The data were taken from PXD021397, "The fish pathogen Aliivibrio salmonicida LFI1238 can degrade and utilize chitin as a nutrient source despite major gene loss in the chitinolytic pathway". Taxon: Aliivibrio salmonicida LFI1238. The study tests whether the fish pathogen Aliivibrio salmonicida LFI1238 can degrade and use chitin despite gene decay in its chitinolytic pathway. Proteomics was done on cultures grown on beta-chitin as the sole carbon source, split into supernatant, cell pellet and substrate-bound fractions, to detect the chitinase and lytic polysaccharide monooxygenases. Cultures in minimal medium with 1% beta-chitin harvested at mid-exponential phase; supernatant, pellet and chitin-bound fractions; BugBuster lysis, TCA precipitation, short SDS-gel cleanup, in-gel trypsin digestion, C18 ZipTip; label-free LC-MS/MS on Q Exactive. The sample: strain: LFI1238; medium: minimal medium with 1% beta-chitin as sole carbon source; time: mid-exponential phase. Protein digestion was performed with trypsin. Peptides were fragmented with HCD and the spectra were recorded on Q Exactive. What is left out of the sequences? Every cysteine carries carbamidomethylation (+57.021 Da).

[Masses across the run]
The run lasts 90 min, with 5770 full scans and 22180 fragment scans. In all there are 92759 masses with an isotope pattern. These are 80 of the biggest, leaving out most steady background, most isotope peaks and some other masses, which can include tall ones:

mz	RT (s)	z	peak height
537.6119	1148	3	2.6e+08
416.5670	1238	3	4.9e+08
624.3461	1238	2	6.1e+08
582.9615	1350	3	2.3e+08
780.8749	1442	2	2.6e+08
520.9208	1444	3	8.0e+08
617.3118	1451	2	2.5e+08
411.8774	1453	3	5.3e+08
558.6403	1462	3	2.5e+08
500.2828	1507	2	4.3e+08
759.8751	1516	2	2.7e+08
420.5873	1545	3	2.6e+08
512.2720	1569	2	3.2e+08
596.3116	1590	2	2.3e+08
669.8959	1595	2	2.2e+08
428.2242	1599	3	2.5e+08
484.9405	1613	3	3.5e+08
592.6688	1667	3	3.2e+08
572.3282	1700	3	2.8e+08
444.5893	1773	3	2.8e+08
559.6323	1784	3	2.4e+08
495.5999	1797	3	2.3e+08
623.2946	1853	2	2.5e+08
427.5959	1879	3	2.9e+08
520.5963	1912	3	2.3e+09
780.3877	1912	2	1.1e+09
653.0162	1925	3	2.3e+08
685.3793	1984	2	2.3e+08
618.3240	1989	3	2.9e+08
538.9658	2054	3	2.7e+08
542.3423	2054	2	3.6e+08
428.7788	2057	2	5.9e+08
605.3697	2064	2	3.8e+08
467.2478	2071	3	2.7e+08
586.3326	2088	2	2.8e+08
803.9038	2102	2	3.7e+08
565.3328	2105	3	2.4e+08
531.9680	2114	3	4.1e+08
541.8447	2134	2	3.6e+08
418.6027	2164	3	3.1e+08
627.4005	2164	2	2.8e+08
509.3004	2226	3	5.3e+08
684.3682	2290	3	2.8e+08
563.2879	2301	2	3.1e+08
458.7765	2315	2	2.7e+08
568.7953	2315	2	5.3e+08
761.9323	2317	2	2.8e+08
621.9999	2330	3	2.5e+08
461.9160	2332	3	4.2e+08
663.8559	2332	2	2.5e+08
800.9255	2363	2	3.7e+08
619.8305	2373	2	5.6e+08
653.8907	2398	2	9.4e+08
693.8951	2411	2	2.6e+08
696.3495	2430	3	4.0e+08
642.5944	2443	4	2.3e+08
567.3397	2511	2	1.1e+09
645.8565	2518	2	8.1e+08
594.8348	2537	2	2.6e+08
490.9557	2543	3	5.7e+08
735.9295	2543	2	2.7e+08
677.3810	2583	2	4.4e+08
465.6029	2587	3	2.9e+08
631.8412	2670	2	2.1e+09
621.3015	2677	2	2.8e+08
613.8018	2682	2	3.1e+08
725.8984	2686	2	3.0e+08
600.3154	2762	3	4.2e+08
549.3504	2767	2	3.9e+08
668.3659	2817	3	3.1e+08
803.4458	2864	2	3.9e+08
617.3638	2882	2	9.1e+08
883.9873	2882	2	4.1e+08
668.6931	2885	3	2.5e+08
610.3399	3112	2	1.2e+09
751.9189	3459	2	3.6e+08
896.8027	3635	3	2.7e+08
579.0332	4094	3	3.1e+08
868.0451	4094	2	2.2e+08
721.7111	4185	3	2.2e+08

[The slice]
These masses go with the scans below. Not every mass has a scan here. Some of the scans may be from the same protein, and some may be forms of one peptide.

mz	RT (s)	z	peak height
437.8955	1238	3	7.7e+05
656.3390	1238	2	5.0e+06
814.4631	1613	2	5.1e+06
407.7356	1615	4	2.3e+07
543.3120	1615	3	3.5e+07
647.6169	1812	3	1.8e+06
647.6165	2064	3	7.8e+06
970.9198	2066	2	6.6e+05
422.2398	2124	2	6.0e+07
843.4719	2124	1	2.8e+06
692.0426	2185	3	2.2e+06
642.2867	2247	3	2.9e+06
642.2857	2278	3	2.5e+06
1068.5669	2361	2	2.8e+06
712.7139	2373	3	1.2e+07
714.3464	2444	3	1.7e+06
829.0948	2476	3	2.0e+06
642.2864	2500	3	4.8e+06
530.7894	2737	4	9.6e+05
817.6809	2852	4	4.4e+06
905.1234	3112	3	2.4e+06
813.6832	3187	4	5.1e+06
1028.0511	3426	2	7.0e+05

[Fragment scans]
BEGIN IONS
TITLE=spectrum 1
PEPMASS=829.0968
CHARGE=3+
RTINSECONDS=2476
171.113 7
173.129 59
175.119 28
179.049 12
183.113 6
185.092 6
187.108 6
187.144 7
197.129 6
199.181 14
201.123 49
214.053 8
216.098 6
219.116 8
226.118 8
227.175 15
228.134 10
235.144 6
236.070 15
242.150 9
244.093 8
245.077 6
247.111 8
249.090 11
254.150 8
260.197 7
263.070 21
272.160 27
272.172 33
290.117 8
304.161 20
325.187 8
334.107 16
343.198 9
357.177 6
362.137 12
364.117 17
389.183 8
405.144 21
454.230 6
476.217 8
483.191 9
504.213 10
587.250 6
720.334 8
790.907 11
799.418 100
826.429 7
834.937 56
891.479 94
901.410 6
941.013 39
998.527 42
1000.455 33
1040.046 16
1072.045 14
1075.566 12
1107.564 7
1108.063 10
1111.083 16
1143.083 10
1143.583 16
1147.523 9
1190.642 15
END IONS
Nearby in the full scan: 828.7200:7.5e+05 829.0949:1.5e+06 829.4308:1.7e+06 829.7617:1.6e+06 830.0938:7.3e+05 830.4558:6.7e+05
Labelled peaks: 175.119 (y_1); 304.161 (y_2); 799.418 (y_15²⁺); 834.937 (y_16²⁺); 891.479 (y_17²⁺); 941.013 (y_18²⁺); 998.527 (y_19²⁺); 1072.045 (y_20²⁺); 1107.564 (y_21²⁺); 1143.083 (y_22²⁺); 201.123 (b_2); 272.160 (b_3); 343.198 (b_4); 901.410 (y_8-NH3); 790.907 (y_15-NH3²⁺); 826.429 (y_16-NH3²⁺); 1040.046 (y_20-CH4SO²⁺); 1075.566 (y_21-CH4SO²⁺); 1111.083 (y_22-CH4SO²⁺); 183.113 (b_2-H2O); 254.150 (b_3-H2O); 325.187 (b_4-H2O); 587.250 (b_6-H2O); 173.129 (a_2); 171.113 (VA internal); 199.181 (II-CO internal); 216.098 (SQ internal); 226.118 (APG internal); 227.175 (II internal); 228.134 (GIG internal); 242.150 (VAA internal); 263.070 (M[Oxidation]D internal); 290.117 (AAM[Oxidation] internal); 334.107 (AM[Oxidation]D internal); 357.177 (GIGE internal); 362.137 (M[Oxidation]DV internal); 389.183 (VAAM[Oxidation] internal); 405.144 (AAM[Oxidation]D internal); 454.230 (PGIGE internal); 1108.063 (y_21²⁺ iso1); 1143.583 (y_22²⁺ iso1)
Top candidate: TVAAM[Oxidation]DVLAPGIGEIIGGSQREER
ID confidence: very likely

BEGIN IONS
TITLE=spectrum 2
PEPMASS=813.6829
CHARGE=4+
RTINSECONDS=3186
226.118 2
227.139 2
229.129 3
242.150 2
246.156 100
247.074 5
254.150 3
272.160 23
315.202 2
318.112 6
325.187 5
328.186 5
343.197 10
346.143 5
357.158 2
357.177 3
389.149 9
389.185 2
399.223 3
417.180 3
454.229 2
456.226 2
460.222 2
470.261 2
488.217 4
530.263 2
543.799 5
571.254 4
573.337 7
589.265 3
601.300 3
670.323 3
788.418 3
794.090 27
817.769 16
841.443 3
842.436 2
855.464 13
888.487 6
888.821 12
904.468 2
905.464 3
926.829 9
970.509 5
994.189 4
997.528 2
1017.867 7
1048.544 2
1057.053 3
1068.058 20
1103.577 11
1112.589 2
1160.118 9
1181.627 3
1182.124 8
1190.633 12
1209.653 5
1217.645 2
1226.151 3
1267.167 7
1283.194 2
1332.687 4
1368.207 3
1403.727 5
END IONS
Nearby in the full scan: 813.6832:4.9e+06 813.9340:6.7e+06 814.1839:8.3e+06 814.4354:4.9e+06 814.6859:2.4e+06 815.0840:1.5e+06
Labelled peaks: 246.156 (y_2); 573.337 (y_5); 543.799 (y_9²⁺); 1057.053 (y_19²⁺); 1190.633 (y_22²⁺); 794.090 (y_22³⁺); 888.487 (y_25³⁺); 970.509 (y_27³⁺); 994.189 (y_28³⁺); 1017.867 (y_29³⁺); 788.418 (y_30⁴⁺); 272.160 (b_3); 343.197 (b_4); 589.265 (b_6); 229.129 (y_2-NH3); 1048.544 (y_19-NH3²⁺); 1181.627 (y_22-H2O²⁺); 1182.124 (y_22-NH3²⁺); 254.150 (b_3-H2O); 325.187 (b_4-H2O); 456.226 (b_5-H2O); 571.254 (b_6-H2O); 670.323 (b_7-H2O); 315.202 (a_4); 226.118 (APG internal); 242.150 (VAA internal); 247.074 (MD internal); 318.112 (AMD internal); 328.186 (DVL internal); 346.143 (MDV internal); 357.177 (GIGE internal); 389.149 (AAMD internal); 399.223 (DVLA internal); 417.180 (AMDV internal); 454.229 (PGIGE internal); 888.821 (y_25³⁺ iso1)
Top candidate: TVAAMDVLAPGIGEIIGGSQREERLDVLDAR
ID confidence: very likely

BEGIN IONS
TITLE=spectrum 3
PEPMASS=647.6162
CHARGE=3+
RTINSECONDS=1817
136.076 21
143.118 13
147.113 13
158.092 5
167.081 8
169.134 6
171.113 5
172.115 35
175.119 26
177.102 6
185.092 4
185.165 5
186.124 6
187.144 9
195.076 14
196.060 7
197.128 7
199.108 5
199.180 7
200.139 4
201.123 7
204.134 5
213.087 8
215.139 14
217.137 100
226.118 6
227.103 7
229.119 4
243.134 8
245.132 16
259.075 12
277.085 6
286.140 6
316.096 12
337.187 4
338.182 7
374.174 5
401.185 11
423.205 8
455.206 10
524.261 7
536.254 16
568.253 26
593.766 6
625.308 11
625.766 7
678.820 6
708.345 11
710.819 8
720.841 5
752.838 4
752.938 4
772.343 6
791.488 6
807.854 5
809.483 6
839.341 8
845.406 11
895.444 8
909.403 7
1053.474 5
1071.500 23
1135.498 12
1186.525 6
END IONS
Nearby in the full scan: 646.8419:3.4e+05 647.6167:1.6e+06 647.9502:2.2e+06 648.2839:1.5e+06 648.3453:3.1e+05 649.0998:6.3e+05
Labelled peaks: 175.119 (y_1); 338.182 (y_2); 524.261 (y_3); 625.308 (y_4); 772.343 (y_5); 909.403 (y_6); 455.206 (y_6²⁺); 1135.498 (y_8); 568.253 (y_8²⁺); 625.766 (y_9²⁺); 710.819 (y_11²⁺); 245.132 (b_2); 374.174 (b_3); 158.092 (y_1-NH3); 708.345 (y_5-CH4SO); 845.406 (y_6-CH4SO); 423.205 (y_6-CH4SO²⁺); 1071.500 (y_8-CH4SO); 536.254 (y_8-CH4SO²⁺); 1186.525 (y_9-CH4SO); 593.766 (y_9-CH4SO²⁺); 678.820 (y_11-CH4SO²⁺); 217.137 (a_2); 143.118 (GI-CO internal); 171.113 (GI internal); 185.092 (DP-CO internal); 199.108 (PE-CO internal); 201.123 (ID-CO internal); 213.087 (DP internal); 215.139 (IE-CO internal); 227.103 (PE internal); 229.119 (ID internal); 243.134 (IE internal); 259.075 (EM[Oxidation]-H2O internal); 277.085 (EM[Oxidation] internal); 286.140 (GID internal); 136.076 (imm. Y)
Top candidate: MIEM[Oxidation]GIDPEHM[Oxidation]TWYR
ID confidence: near certain

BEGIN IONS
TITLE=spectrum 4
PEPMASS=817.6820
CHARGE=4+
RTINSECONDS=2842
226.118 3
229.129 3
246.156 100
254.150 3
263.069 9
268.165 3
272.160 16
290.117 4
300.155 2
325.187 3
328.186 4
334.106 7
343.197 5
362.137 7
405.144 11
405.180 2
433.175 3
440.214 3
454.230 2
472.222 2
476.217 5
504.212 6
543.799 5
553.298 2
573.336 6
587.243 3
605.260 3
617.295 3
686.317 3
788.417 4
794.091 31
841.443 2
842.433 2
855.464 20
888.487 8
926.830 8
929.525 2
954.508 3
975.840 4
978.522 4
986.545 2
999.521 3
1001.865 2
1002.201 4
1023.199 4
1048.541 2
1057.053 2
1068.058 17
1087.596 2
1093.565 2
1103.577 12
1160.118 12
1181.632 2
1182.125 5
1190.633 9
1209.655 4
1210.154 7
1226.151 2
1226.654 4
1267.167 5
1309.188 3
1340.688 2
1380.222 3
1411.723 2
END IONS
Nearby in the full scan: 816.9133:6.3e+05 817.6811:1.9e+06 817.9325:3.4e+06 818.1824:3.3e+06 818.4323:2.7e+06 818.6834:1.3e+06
Compared with scan 2, this peptide measures about 16.00 Da heavier. Recurring here: scan 2's b_4, y_2, y_5, y_9²⁺, y_19²⁺, y_22²⁺, y_22³⁺ and y_25³⁺. Moved by the same mass, divided by the ion's charge: scan 2's b_6 to 605.260, y_27³⁺ to 975.840, y_28³⁺ to 999.521, y_29³⁺ to 1023.199.
Labelled peaks: 246.156 (y_2); 573.336 (y_5); 543.799 (y_9²⁺); 1057.053 (y_19²⁺); 1190.633 (y_22²⁺); 794.091 (y_22³⁺); 1226.151 (y_23²⁺); 855.464 (y_24³⁺); 888.487 (y_25³⁺); 926.830 (y_26³⁺); 975.840 (y_27³⁺); 999.521 (y_28³⁺); 1023.199 (y_29³⁺); 272.160 (b_3); 343.197 (b_4); 605.260 (b_6); 229.129 (y_2-NH3); 1048.541 (y_19-NH3²⁺); 1181.632 (y_22-H2O²⁺); 1182.125 (y_22-NH3²⁺); 254.150 (b_3-H2O); 325.187 (b_4-H2O); 472.222 (b_5-H2O); 587.243 (b_6-H2O); 686.317 (b_7-H2O); 978.522 (b_11-CH4SO); 226.118 (APG internal); 263.069 (M[Oxidation]D internal); 268.165 (PGI internal); 290.117 (AAM[Oxidation] internal); 300.155 (IGE internal); 328.186 (DVL internal); 334.106 (AM[Oxidation]D internal); 362.137 (M[Oxidation]DV internal); 405.144 (AAM[Oxidation]D internal); 433.175 (AM[Oxidation]DV internal); 454.230 (PGIGE internal); 1226.654 (y_23²⁺ iso1)
Top candidate: TVAAM[Oxidation]DVLAPGIGEIIGGSQREERLDVLDAR
ID confidence: very likely

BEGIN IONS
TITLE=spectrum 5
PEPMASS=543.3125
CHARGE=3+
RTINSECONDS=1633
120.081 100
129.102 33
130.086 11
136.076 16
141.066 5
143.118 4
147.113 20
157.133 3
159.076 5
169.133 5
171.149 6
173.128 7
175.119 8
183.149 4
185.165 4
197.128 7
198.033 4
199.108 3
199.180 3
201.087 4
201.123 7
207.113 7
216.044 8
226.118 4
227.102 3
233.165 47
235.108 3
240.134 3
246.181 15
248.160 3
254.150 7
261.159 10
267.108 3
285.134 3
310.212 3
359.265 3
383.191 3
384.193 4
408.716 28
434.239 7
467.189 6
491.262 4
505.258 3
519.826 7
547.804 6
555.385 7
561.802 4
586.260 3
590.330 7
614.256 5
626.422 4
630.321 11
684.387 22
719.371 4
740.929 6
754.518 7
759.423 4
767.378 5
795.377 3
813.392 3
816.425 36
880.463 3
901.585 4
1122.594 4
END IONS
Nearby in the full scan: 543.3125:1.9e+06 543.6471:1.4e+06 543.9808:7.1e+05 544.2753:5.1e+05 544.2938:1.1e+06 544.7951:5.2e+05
Labelled peaks: 147.113 (y_1); 246.181 (y_2); 359.265 (y_3); 555.385 (y_5); 626.422 (y_6); 754.518 (y_7); 901.585 (y_8); 519.826 (y_9²⁺); 684.387 (y_12²⁺); 740.929 (y_13²⁺); 261.159 (b_2); 129.102 (y_1-H2O); 130.086 (y_1-NH3); 233.165 (a_2); 169.133 (PV-CO internal); 197.128 (PV internal); 201.087 (AE internal); 267.108 (EH internal); 285.134 (HF internal); 310.212 (PVI internal); 467.189 (AEEH internal); 120.081 (imm. F)
Top candidate: FLAEEHFKAPVIVK
ID confidence: near certain

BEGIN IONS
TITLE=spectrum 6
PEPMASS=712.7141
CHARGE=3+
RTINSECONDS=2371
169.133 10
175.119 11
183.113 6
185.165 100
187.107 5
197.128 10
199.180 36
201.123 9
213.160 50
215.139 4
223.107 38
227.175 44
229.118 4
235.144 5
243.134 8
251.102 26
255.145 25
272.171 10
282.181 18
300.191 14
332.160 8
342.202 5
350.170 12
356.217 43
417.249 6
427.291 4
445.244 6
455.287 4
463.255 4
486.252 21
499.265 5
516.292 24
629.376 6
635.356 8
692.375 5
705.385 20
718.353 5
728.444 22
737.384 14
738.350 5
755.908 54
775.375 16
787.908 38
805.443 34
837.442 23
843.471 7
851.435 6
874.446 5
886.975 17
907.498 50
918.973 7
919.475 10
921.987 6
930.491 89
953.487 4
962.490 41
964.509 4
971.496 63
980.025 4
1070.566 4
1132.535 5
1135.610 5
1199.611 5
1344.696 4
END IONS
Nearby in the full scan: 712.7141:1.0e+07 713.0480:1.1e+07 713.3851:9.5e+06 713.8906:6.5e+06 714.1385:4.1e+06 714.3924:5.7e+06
Labelled peaks: 175.119 (y_1); 272.171 (y_2); 516.292 (y_4); 629.376 (y_5); 728.444 (y_6); 843.471 (y_7); 635.356 (y_11²⁺); 737.384 (y_13²⁺); 787.908 (y_14²⁺); 837.442 (y_15²⁺); 918.973 (y_16²⁺); 962.490 (y_17²⁺); 213.160 (b_2); 300.191 (b_3); 463.255 (b_4); 255.145 (y_2-NH3); 499.265 (y_4-NH3); 705.385 (y_13-CH4SO²⁺); 755.908 (y_14-CH4SO²⁺); 805.443 (y_15-CH4SO²⁺); 886.975 (y_16-CH4SO²⁺); 930.491 (y_17-CH4SO²⁺); 953.487 (y_17-H2O²⁺); 282.181 (b_3-H2O); 445.244 (b_4-H2O); 1344.696 (b_13-CH4SO); 185.165 (a_2); 183.113 (VT-H2O internal); 187.107 (VS internal); 201.123 (VT internal); 223.107 (SY-CO internal); 251.102 (SY internal); 332.160 (VSY-H2O internal); 350.170 (VSY internal); 919.475 (y_16²⁺ iso1)
Top candidate: LVSYVTGM[Oxidation]GNVRDVIPFPR
ID confidence: near certain
Probably co-isolated: ILEVPVGPEM[Oxidation]LGR (2+), giving 227.175 (b_2); 356.217 (b_3); 455.287 (b_4); 718.353 (y_6); 775.375 (y_7); 874.446 (y_8); 971.496 (y_9); 1070.566 (y_10); 1199.611 (y_11)

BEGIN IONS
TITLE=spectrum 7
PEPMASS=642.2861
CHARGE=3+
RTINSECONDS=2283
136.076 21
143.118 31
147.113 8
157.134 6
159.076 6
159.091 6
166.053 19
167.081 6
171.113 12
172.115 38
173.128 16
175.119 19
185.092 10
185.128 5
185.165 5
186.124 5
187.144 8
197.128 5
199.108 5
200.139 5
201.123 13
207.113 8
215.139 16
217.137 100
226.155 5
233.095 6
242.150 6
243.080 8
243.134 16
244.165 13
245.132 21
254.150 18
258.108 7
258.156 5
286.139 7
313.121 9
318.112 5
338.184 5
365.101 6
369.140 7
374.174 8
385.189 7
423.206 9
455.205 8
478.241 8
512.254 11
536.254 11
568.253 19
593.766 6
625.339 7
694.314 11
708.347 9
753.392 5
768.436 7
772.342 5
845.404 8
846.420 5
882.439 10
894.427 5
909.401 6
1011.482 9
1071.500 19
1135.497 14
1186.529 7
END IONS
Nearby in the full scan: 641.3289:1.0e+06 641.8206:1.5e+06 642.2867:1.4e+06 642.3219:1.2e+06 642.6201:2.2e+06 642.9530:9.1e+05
Relative to scan 3, this peptide measures about 15.99 Da lighter. The peaks in common include scan 3's b_3, y_1, y_2, y_5, y_6, y_6²⁺, y_8 and y_8²⁺.
Labelled peaks: 175.119 (y_1); 338.184 (y_2); 772.342 (y_5); 909.401 (y_6); 455.205 (y_6²⁺); 1135.497 (y_8); 568.253 (y_8²⁺); 245.132 (b_2); 374.174 (b_3); 708.347 (y_5-CH4SO); 845.404 (y_6-CH4SO); 423.206 (y_6-CH4SO²⁺); 1071.500 (y_8-CH4SO); 536.254 (y_8-CH4SO²⁺); 1186.529 (y_9-CH4SO); 217.137 (a_2); 286.139 (GID internal); 318.112 (EMG internal); 136.076 (imm. Y); 159.091 (imm. W)
Top candidate: MIEMGIDPEHM[Oxidation]TWYR
ID confidence: near certain
Probably co-isolated: ASIEEQLKAFM[Oxidation] (2+), giving 159.076 (b_2); 166.053 (y_1); 313.121 (y_2); 512.254 (y_4); 625.339 (y_5); 753.392 (y_6); 882.439 (y_7); 1011.482 (y_8)

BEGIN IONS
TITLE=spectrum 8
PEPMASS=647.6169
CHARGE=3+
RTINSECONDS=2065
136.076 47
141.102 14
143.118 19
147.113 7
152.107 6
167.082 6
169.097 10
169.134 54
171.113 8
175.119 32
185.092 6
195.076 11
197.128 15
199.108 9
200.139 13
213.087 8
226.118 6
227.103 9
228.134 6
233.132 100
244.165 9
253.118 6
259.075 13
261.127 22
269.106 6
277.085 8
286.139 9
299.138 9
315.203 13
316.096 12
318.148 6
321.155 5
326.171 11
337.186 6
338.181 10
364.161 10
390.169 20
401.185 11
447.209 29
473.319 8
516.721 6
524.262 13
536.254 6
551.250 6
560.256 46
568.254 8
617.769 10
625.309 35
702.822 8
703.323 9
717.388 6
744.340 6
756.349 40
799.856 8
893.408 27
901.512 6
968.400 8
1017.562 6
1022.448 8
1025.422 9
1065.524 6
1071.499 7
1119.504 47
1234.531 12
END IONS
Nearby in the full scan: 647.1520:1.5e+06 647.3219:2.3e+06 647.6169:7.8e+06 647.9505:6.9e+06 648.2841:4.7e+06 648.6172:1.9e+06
The same precursor as scan 3, but 4 min later. A modification may sit on another residue here, which would move the fragments between the two sites. Recurring here: scan 3's y_1, y_2, y_3 and y_4.
Labelled peaks: 175.119 (y_1); 338.181 (y_2); 524.262 (y_3); 625.309 (y_4); 756.349 (y_5); 893.408 (y_6); 447.209 (y_6²⁺); 1022.448 (y_7); 1119.504 (y_8); 560.256 (y_8²⁺); 1234.531 (y_9); 617.769 (y_9²⁺); 702.822 (y_11²⁺); 261.127 (b_2); 390.169 (b_3); 321.155 (y_2-NH3); 551.250 (y_8-H2O²⁺); 197.128 (b_2-CH4SO); 326.171 (b_3-CH4SO); 233.132 (a_2); 143.118 (GI-CO internal); 171.113 (GI internal); 185.092 (DP-CO internal); 199.108 (PE-CO internal); 213.087 (DP internal); 227.103 (PE internal); 259.075 (EM[Oxidation]-H2O internal); 269.106 (HM internal); 277.085 (EM[Oxidation] internal); 286.139 (GID internal); 318.148 (M[Oxidation]GI internal); 364.161 (PEH internal); 136.076 (imm. Y); 703.323 (y_11²⁺ iso1)
Top candidate: M[Oxidation]IEM[Oxidation]GIDPEHMTWYR
ID confidence: near certain

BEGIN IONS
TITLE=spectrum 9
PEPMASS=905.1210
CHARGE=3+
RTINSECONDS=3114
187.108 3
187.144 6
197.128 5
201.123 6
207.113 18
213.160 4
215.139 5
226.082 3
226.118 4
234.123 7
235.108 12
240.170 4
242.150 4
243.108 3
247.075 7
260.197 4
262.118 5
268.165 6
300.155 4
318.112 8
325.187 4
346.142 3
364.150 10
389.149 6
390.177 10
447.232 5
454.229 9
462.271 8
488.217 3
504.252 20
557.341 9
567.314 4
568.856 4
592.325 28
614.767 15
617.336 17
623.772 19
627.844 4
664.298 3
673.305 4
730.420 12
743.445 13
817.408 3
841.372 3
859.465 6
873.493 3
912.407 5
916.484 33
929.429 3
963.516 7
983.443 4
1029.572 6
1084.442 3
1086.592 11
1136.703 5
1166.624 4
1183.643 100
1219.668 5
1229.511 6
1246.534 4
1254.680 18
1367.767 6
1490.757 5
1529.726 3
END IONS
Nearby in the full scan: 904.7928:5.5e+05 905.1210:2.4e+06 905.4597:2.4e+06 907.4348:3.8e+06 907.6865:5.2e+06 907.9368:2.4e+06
Labelled peaks: 447.232 (y_4); 504.252 (y_5); 617.336 (y_6); 730.420 (y_7); 859.465 (y_8); 916.484 (y_9); 1029.572 (y_10); 1086.592 (y_11); 1183.643 (y_12); 592.325 (y_12²⁺); 1254.680 (y_13); 627.844 (y_13²⁺); 1367.767 (y_14); 243.108 (b_2); 929.429 (b_9); 1246.534 (b_12); 623.772 (b_12²⁺); 673.305 (b_13²⁺); 1529.726 (b_15); 1166.624 (y_12-NH3); 226.082 (b_2-NH3); 841.372 (b_8-NH3); 912.407 (b_9-NH3); 983.443 (b_10-NH3); 1229.511 (b_12-NH3); 614.767 (b_12-H2O²⁺); 664.298 (b_13-H2O²⁺); 201.123 (TV internal); 213.160 (VL internal); 226.118 (APG internal); 242.150 (VAA internal); 247.075 (MD internal); 268.165 (PGI internal); 300.155 (IGE internal); 318.112 (AMD internal); 325.187 (PGIG internal); 346.142 (MDV internal); 389.149 (AAMD internal); 454.229 (PGIGE internal); 567.314 (PGIGEI internal)
Top candidate: QNDDGKTVAAMDVLAPGIGEIIGGSQR selected as M+1
ID confidence: very likely

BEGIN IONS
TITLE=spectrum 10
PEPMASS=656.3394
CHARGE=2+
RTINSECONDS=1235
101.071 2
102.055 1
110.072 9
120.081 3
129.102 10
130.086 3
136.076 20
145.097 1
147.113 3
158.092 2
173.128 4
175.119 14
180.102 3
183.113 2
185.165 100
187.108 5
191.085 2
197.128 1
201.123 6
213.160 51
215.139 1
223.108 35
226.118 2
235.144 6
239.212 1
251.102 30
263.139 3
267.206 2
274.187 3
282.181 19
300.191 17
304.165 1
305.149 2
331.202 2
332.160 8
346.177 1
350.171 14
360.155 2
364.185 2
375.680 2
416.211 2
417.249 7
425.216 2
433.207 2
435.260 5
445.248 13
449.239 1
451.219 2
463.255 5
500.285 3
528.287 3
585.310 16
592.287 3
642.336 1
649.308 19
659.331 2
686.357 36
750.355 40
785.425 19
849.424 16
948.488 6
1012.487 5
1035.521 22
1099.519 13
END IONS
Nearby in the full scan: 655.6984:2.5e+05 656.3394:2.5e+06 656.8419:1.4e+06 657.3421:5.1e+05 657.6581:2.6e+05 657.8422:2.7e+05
Relative to scan 6, this peptide measures about 824.46 Da lighter. Recurring here: that scan's b_2, b_3, b_4 and y_1. Shifted by that mass, divided by the ion's charge: that scan's y_14²⁺ to 375.680 (y_7²⁺ here), y_15²⁺ to 425.216 (y_8²⁺ here).
Labelled peaks: 175.119 (y_1); 274.187 (y_2); 445.248 (y_4); 592.287 (y_5); 649.308 (y_6); 750.355 (y_7); 375.680 (y_7²⁺); 849.424 (y_8); 425.216 (y_8²⁺); 1012.487 (y_9); 1099.519 (y_10); 213.160 (b_2); 300.191 (b_3); 463.255 (b_4); 158.092 (y_1-NH3); 528.287 (y_5-CH4SO); 585.310 (y_6-CH4SO); 686.357 (y_7-CH4SO); 785.425 (y_8-CH4SO); 416.211 (y_8-H2O²⁺); 948.488 (y_9-CH4SO); 1035.521 (y_10-CH4SO); 282.181 (b_3-H2O); 185.165 (a_2); 435.260 (a_4); 173.128 (VT-CO internal); 183.113 (VT-H2O internal); 187.108 (VS internal); 201.123 (VT internal); 223.108 (SY-CO internal); 235.144 (YV-CO internal); 251.102 (SY internal); 263.139 (YV internal); 332.160 (VSY-H2O internal); 346.177 (YVT-H2O internal); 350.171 (VSY internal); 364.185 (YVT internal); 449.239 (VSYV internal); 451.219 (SYVT internal); 136.076 (imm. Y)
Top candidate: LVSYVTGM[Oxidation]GNVR
ID confidence: near certain

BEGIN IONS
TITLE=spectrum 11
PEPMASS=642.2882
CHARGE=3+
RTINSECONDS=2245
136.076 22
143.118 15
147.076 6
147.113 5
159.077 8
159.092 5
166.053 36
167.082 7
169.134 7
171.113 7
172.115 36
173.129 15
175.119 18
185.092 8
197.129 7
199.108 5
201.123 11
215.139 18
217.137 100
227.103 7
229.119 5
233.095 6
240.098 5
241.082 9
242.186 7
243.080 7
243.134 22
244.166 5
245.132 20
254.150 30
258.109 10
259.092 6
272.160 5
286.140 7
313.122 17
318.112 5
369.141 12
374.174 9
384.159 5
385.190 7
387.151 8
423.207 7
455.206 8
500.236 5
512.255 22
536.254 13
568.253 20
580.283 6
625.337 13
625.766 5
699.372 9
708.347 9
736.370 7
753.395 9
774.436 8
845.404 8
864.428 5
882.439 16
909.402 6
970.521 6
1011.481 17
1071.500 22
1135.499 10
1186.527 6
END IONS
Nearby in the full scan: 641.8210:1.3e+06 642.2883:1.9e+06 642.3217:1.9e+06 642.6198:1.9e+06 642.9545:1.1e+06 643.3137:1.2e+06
The same precursor as scan 7. The peaks in common include scan 7's b_2, b_3, y_1, y_6, y_6²⁺, y_8 and y_8²⁺.
Labelled peaks: 175.119 (y_1); 909.402 (y_6); 455.206 (y_6²⁺); 1135.499 (y_8); 568.253 (y_8²⁺); 625.766 (y_9²⁺); 245.132 (b_2); 374.174 (b_3); 708.347 (y_5-CH4SO); 845.404 (y_6-CH4SO); 423.207 (y_6-CH4SO²⁺); 1071.500 (y_8-CH4SO); 536.254 (y_8-CH4SO²⁺); 1186.527 (y_9-CH4SO); 217.137 (a_2); 286.140 (GID internal); 318.112 (EMG internal); 136.076 (imm. Y); 159.092 (imm. W)
Top candidate: MIEMGIDPEHM[Oxidation]TWYR
ID confidence: very likely
Probably co-isolated: ASIEEQLKAFM[Oxidation] (2+), giving 159.077 (b_2); 166.053 (y_1); 272.160 (b_3); 313.122 (y_2); 384.159 (y_3); 512.255 (y_4); 625.337 (y_5); 753.395 (y_6); 882.439 (y_7); 970.521 (b_9); 1011.481 (y_8)

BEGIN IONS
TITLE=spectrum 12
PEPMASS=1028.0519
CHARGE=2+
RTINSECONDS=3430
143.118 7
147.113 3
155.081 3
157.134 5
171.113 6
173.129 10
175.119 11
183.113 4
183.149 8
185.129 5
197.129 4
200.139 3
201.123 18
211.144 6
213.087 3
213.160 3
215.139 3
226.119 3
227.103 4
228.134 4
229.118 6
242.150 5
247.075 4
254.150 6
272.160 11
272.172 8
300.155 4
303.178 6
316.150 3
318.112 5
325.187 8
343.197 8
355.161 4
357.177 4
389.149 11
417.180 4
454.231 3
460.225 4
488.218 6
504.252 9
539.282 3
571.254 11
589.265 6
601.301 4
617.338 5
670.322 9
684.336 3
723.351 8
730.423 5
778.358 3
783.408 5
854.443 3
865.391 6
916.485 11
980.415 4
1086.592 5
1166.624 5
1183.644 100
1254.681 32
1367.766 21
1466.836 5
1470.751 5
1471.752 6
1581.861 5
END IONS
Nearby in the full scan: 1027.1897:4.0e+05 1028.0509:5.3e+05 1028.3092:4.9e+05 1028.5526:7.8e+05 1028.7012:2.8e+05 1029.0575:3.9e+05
Against scan 2, the neutral mass is about 1196.61 Da lighter. Shared peaks include that scan's b_3, b_4 and b_6.
Labelled peaks: 175.119 (y_1); 303.178 (y_2); 504.252 (y_5); 617.338 (y_6); 730.423 (y_7); 916.485 (y_9); 1086.592 (y_11); 1183.644 (y_12); 1254.681 (y_13); 1367.766 (y_14); 1466.836 (y_15); 1581.861 (y_16); 201.123 (b_2); 272.160 (b_3); 343.197 (b_4); 589.265 (b_6); 1166.624 (y_12-NH3); 183.113 (b_2-H2O); 254.150 (b_3-H2O); 325.187 (b_4-H2O); 571.254 (b_6-H2O); 670.322 (b_7-H2O); 783.408 (b_8-H2O); 854.443 (b_9-H2O); 173.129 (a_2); 143.118 (VA-CO internal); 155.081 (PG internal); 157.134 (LA-CO internal); 171.113 (VA internal); 185.129 (LA internal); 213.160 (VL internal); 226.119 (APG internal); 228.134 (GIG internal); 242.150 (VAA internal); 247.075 (MD internal); 300.155 (IGE internal); 318.112 (AMD internal); 357.177 (GIGE internal); 389.149 (AAMD internal); 417.180 (AMDV internal); 454.231 (PGIGE internal)
Top candidate: TVAAMDVLAPGIGEIIGGSQR
ID confidence: near certain

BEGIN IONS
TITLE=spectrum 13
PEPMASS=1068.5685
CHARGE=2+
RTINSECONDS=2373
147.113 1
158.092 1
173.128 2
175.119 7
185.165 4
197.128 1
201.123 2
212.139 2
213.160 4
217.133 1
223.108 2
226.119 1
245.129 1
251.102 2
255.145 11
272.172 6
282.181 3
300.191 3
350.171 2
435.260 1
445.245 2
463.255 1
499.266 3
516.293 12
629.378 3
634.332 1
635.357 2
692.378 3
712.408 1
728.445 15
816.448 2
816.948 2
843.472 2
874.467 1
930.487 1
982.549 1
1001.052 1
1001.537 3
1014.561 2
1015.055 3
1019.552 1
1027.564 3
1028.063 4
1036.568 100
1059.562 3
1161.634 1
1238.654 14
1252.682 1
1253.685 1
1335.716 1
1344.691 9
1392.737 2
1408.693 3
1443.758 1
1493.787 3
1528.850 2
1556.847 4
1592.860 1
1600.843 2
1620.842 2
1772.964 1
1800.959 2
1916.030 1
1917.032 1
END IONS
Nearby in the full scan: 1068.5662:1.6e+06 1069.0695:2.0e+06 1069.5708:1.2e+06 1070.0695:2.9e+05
The same neutral mass as scan 6, at another charge and at about the same time. Shared peaks include that scan's b_4, y_1, y_2, y_4, y_5, y_6, y_7 and y_11²⁺.
Labelled peaks: 175.119 (y_1); 272.172 (y_2); 516.293 (y_4); 629.378 (y_5); 728.445 (y_6); 843.472 (y_7); 635.357 (y_11²⁺); 213.160 (b_2); 300.191 (b_3); 463.255 (b_4); 1408.693 (b_13); 1620.842 (b_15); 158.092 (y_1-NH3); 255.145 (y_2-NH3); 499.266 (y_4-NH3); 982.549 (y_8-NH3); 1252.682 (y_11-NH3); 282.181 (b_3-H2O); 445.245 (b_4-H2O); 1344.691 (b_13-CH4SO); 1443.758 (b_14-CH4SO); 1556.847 (b_15-CH4SO); 1800.959 (b_17-CH4SO); 185.165 (a_2); 435.260 (a_4); 1036.568 (parent-CH4SO²⁺); 1059.562 (parent-H2O²⁺); 350.171 (VSY internal); 1253.685 (y_11-NH3 iso1)
Top candidate: LVSYVTGM[Oxidation]GNVRDVIPFPR
ID confidence: near certain

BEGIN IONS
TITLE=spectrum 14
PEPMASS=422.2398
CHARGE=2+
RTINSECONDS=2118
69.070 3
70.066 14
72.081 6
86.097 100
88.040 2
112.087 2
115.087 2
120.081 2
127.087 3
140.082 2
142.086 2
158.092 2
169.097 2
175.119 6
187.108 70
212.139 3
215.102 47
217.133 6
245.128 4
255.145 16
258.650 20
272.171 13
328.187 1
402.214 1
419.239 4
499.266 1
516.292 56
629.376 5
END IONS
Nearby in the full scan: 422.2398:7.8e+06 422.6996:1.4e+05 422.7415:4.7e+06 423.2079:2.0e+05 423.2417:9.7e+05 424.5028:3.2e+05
Relative to scan 6, this peptide measures about 1292.66 Da lighter. Shared peaks include scan 6's y_1, y_2, y_4 and y_5.
Labelled peaks: 175.119 (y_1); 272.171 (y_2); 419.239 (y_3); 516.292 (y_4); 258.650 (y_4²⁺); 629.376 (y_5); 215.102 (b_2); 328.187 (b_3); 158.092 (y_1-NH3); 255.145 (y_2-NH3); 402.214 (y_3-NH3); 499.266 (y_4-NH3); 88.040 (a_1); 187.108 (a_2); 217.133 (PF-CO internal); 245.128 (PF internal); 70.066 (imm. P); 72.081 (imm. V); 86.097 (imm. L/I); 112.087 (imm. R-NH3); 120.081 (imm. F)
Top candidate: DVIPFPR
ID confidence: near certain

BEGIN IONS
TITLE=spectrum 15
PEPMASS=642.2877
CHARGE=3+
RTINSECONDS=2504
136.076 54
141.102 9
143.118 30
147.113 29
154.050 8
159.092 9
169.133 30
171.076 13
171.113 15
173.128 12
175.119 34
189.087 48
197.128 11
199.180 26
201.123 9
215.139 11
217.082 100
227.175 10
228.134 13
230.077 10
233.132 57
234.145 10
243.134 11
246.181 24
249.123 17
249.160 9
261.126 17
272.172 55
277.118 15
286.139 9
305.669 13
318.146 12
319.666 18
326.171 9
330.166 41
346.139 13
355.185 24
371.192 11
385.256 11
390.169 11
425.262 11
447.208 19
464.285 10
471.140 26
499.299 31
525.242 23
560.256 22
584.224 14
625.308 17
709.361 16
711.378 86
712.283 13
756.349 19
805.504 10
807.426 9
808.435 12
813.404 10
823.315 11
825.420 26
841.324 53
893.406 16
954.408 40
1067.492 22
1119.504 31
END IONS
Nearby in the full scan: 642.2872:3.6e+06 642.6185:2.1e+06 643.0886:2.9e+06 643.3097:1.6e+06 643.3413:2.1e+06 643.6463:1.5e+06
Relative to scan 3, this peptide measures about 15.99 Da lighter. Shared peaks include that scan's y_1 and y_4. Shifted by that mass, divided by the ion's charge: that scan's y_5 to 756.349, y_6 to 893.406, y_6²⁺ to 447.208, y_8 to 1119.504, y_8²⁺ to 560.256.
Labelled peaks: 175.119 (y_1); 625.308 (y_4); 756.349 (y_5); 893.406 (y_6); 447.208 (y_6²⁺); 1119.504 (y_8); 560.256 (y_8²⁺); 261.126 (b_2); 390.169 (b_3); 197.128 (b_2-CH4SO); 326.171 (b_3-CH4SO); 233.132 (a_2); 286.139 (GID internal); 136.076 (imm. Y); 159.092 (imm. W)
Top candidate: M[Oxidation]IEMGIDPEHMTWYR
ID confidence: near certain

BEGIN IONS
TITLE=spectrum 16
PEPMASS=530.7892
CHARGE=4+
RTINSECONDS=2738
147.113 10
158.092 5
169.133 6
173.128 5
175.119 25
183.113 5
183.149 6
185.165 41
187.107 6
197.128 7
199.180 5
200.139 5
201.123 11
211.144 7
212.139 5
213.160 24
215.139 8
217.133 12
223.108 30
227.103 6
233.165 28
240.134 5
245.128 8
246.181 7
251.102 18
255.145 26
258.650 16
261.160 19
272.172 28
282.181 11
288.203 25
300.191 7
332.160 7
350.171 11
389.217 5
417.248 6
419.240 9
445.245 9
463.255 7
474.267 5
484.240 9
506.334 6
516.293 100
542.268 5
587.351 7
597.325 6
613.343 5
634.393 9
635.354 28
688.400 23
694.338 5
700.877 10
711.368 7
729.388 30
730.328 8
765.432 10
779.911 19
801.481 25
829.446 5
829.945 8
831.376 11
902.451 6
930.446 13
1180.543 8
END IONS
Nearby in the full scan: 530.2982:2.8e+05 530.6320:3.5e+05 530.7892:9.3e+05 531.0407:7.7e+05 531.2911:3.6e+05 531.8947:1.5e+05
Compared with scan 6, the neutral mass is about 15.99 Da lighter. Shared peaks include scan 6's b_2, b_3, b_4, y_1, y_2, y_4 and y_11²⁺. Moved by the same mass, divided by the ion's charge: that scan's y_13²⁺ to 729.388, y_14²⁺ to 779.911, y_15²⁺ to 829.446.
Labelled peaks: 175.119 (y_1); 272.172 (y_2); 419.240 (y_3); 516.293 (y_4); 258.650 (y_4²⁺); 635.354 (y_11²⁺); 700.877 (y_12²⁺); 729.388 (y_13²⁺); 779.911 (y_14²⁺); 829.446 (y_15²⁺); 213.160 (b_2); 300.191 (b_3); 463.255 (b_4); 158.092 (y_1-NH3); 255.145 (y_2-NH3); 282.181 (b_3-H2O); 445.245 (b_4-H2O); 185.165 (a_2); 173.128 (VT-CO internal); 183.113 (VT-H2O internal); 183.149 (IP-CO internal); 187.107 (VS internal); 201.123 (VT internal); 211.144 (IP internal); 217.133 (PF-CO internal); 223.108 (SY-CO internal); 245.128 (PF internal); 251.102 (SY internal); 332.160 (VSY-H2O internal); 350.171 (VSY internal); 829.945 (y_15²⁺ iso1)
Top candidate: LVSYVTGMGNVRDVIPFPR
ID confidence: near certain
Probably co-isolated: KEPELNLMQFIVK (3+), giving 147.113 (y_1); 246.181 (y_2); 484.240 (b_4); 506.334 (y_4); 597.325 (b_5); 634.393 (y_5); 711.368 (b_6); 765.432 (y_6)

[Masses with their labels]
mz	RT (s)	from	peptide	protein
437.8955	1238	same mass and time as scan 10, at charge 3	LVSYVTGM[Oxidation]GNVR	asnS
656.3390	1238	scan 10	LVSYVTGM[Oxidation]GNVR	asnS
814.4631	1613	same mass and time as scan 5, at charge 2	FLAEEHFKAPVIVK	asnS
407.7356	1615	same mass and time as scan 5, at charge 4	FLAEEHFKAPVIVK	asnS
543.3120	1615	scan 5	FLAEEHFKAPVIVK	asnS
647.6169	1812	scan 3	MIEM[Oxidation]GIDPEHM[Oxidation]TWYR	asnS
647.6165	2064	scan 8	M[Oxidation]IEM[Oxidation]GIDPEHMTWYR	asnS
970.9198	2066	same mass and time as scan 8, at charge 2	M[Oxidation]IEM[Oxidation]GIDPEHMTWYR	asnS
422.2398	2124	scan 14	DVIPFPR	asnS
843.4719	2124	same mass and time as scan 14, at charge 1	DVIPFPR	asnS
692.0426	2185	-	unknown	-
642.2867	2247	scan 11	MIEMGIDPEHM[Oxidation]TWYR	asnS
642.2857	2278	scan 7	MIEMGIDPEHM[Oxidation]TWYR	asnS
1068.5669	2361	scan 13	LVSYVTGM[Oxidation]GNVRDVIPFPR	asnS
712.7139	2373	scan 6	LVSYVTGM[Oxidation]GNVRDVIPFPR	asnS
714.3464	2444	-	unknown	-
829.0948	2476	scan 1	TVAAM[Oxidation]DVLAPGIGEIIGGSQREER	asnS
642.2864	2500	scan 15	M[Oxidation]IEMGIDPEHMTWYR	asnS
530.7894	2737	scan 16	LVSYVTGMGNVRDVIPFPR	asnS
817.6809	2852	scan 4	TVAAM[Oxidation]DVLAPGIGEIIGGSQREERLDVLDAR	asnS
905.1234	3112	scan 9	QNDDGKTVAAMDVLAPGIGEIIGGSQR selected as M+1	asnS
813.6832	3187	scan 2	TVAAMDVLAPGIGEIIGGSQREERLDVLDAR	asnS
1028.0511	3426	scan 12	TVAAMDVLAPGIGEIIGGSQR	asnS

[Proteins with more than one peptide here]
- Scans 1, 2, 3, 4, 5, 6, 7, 8, 9, 10, 11, 12, 13, 14, 15 and 16: 9 peptides of Asparagine--tRNA ligase (asnS, B6EKD0). These scans cover residues 344-357, 370-421 and 441-459 of its 466 residues.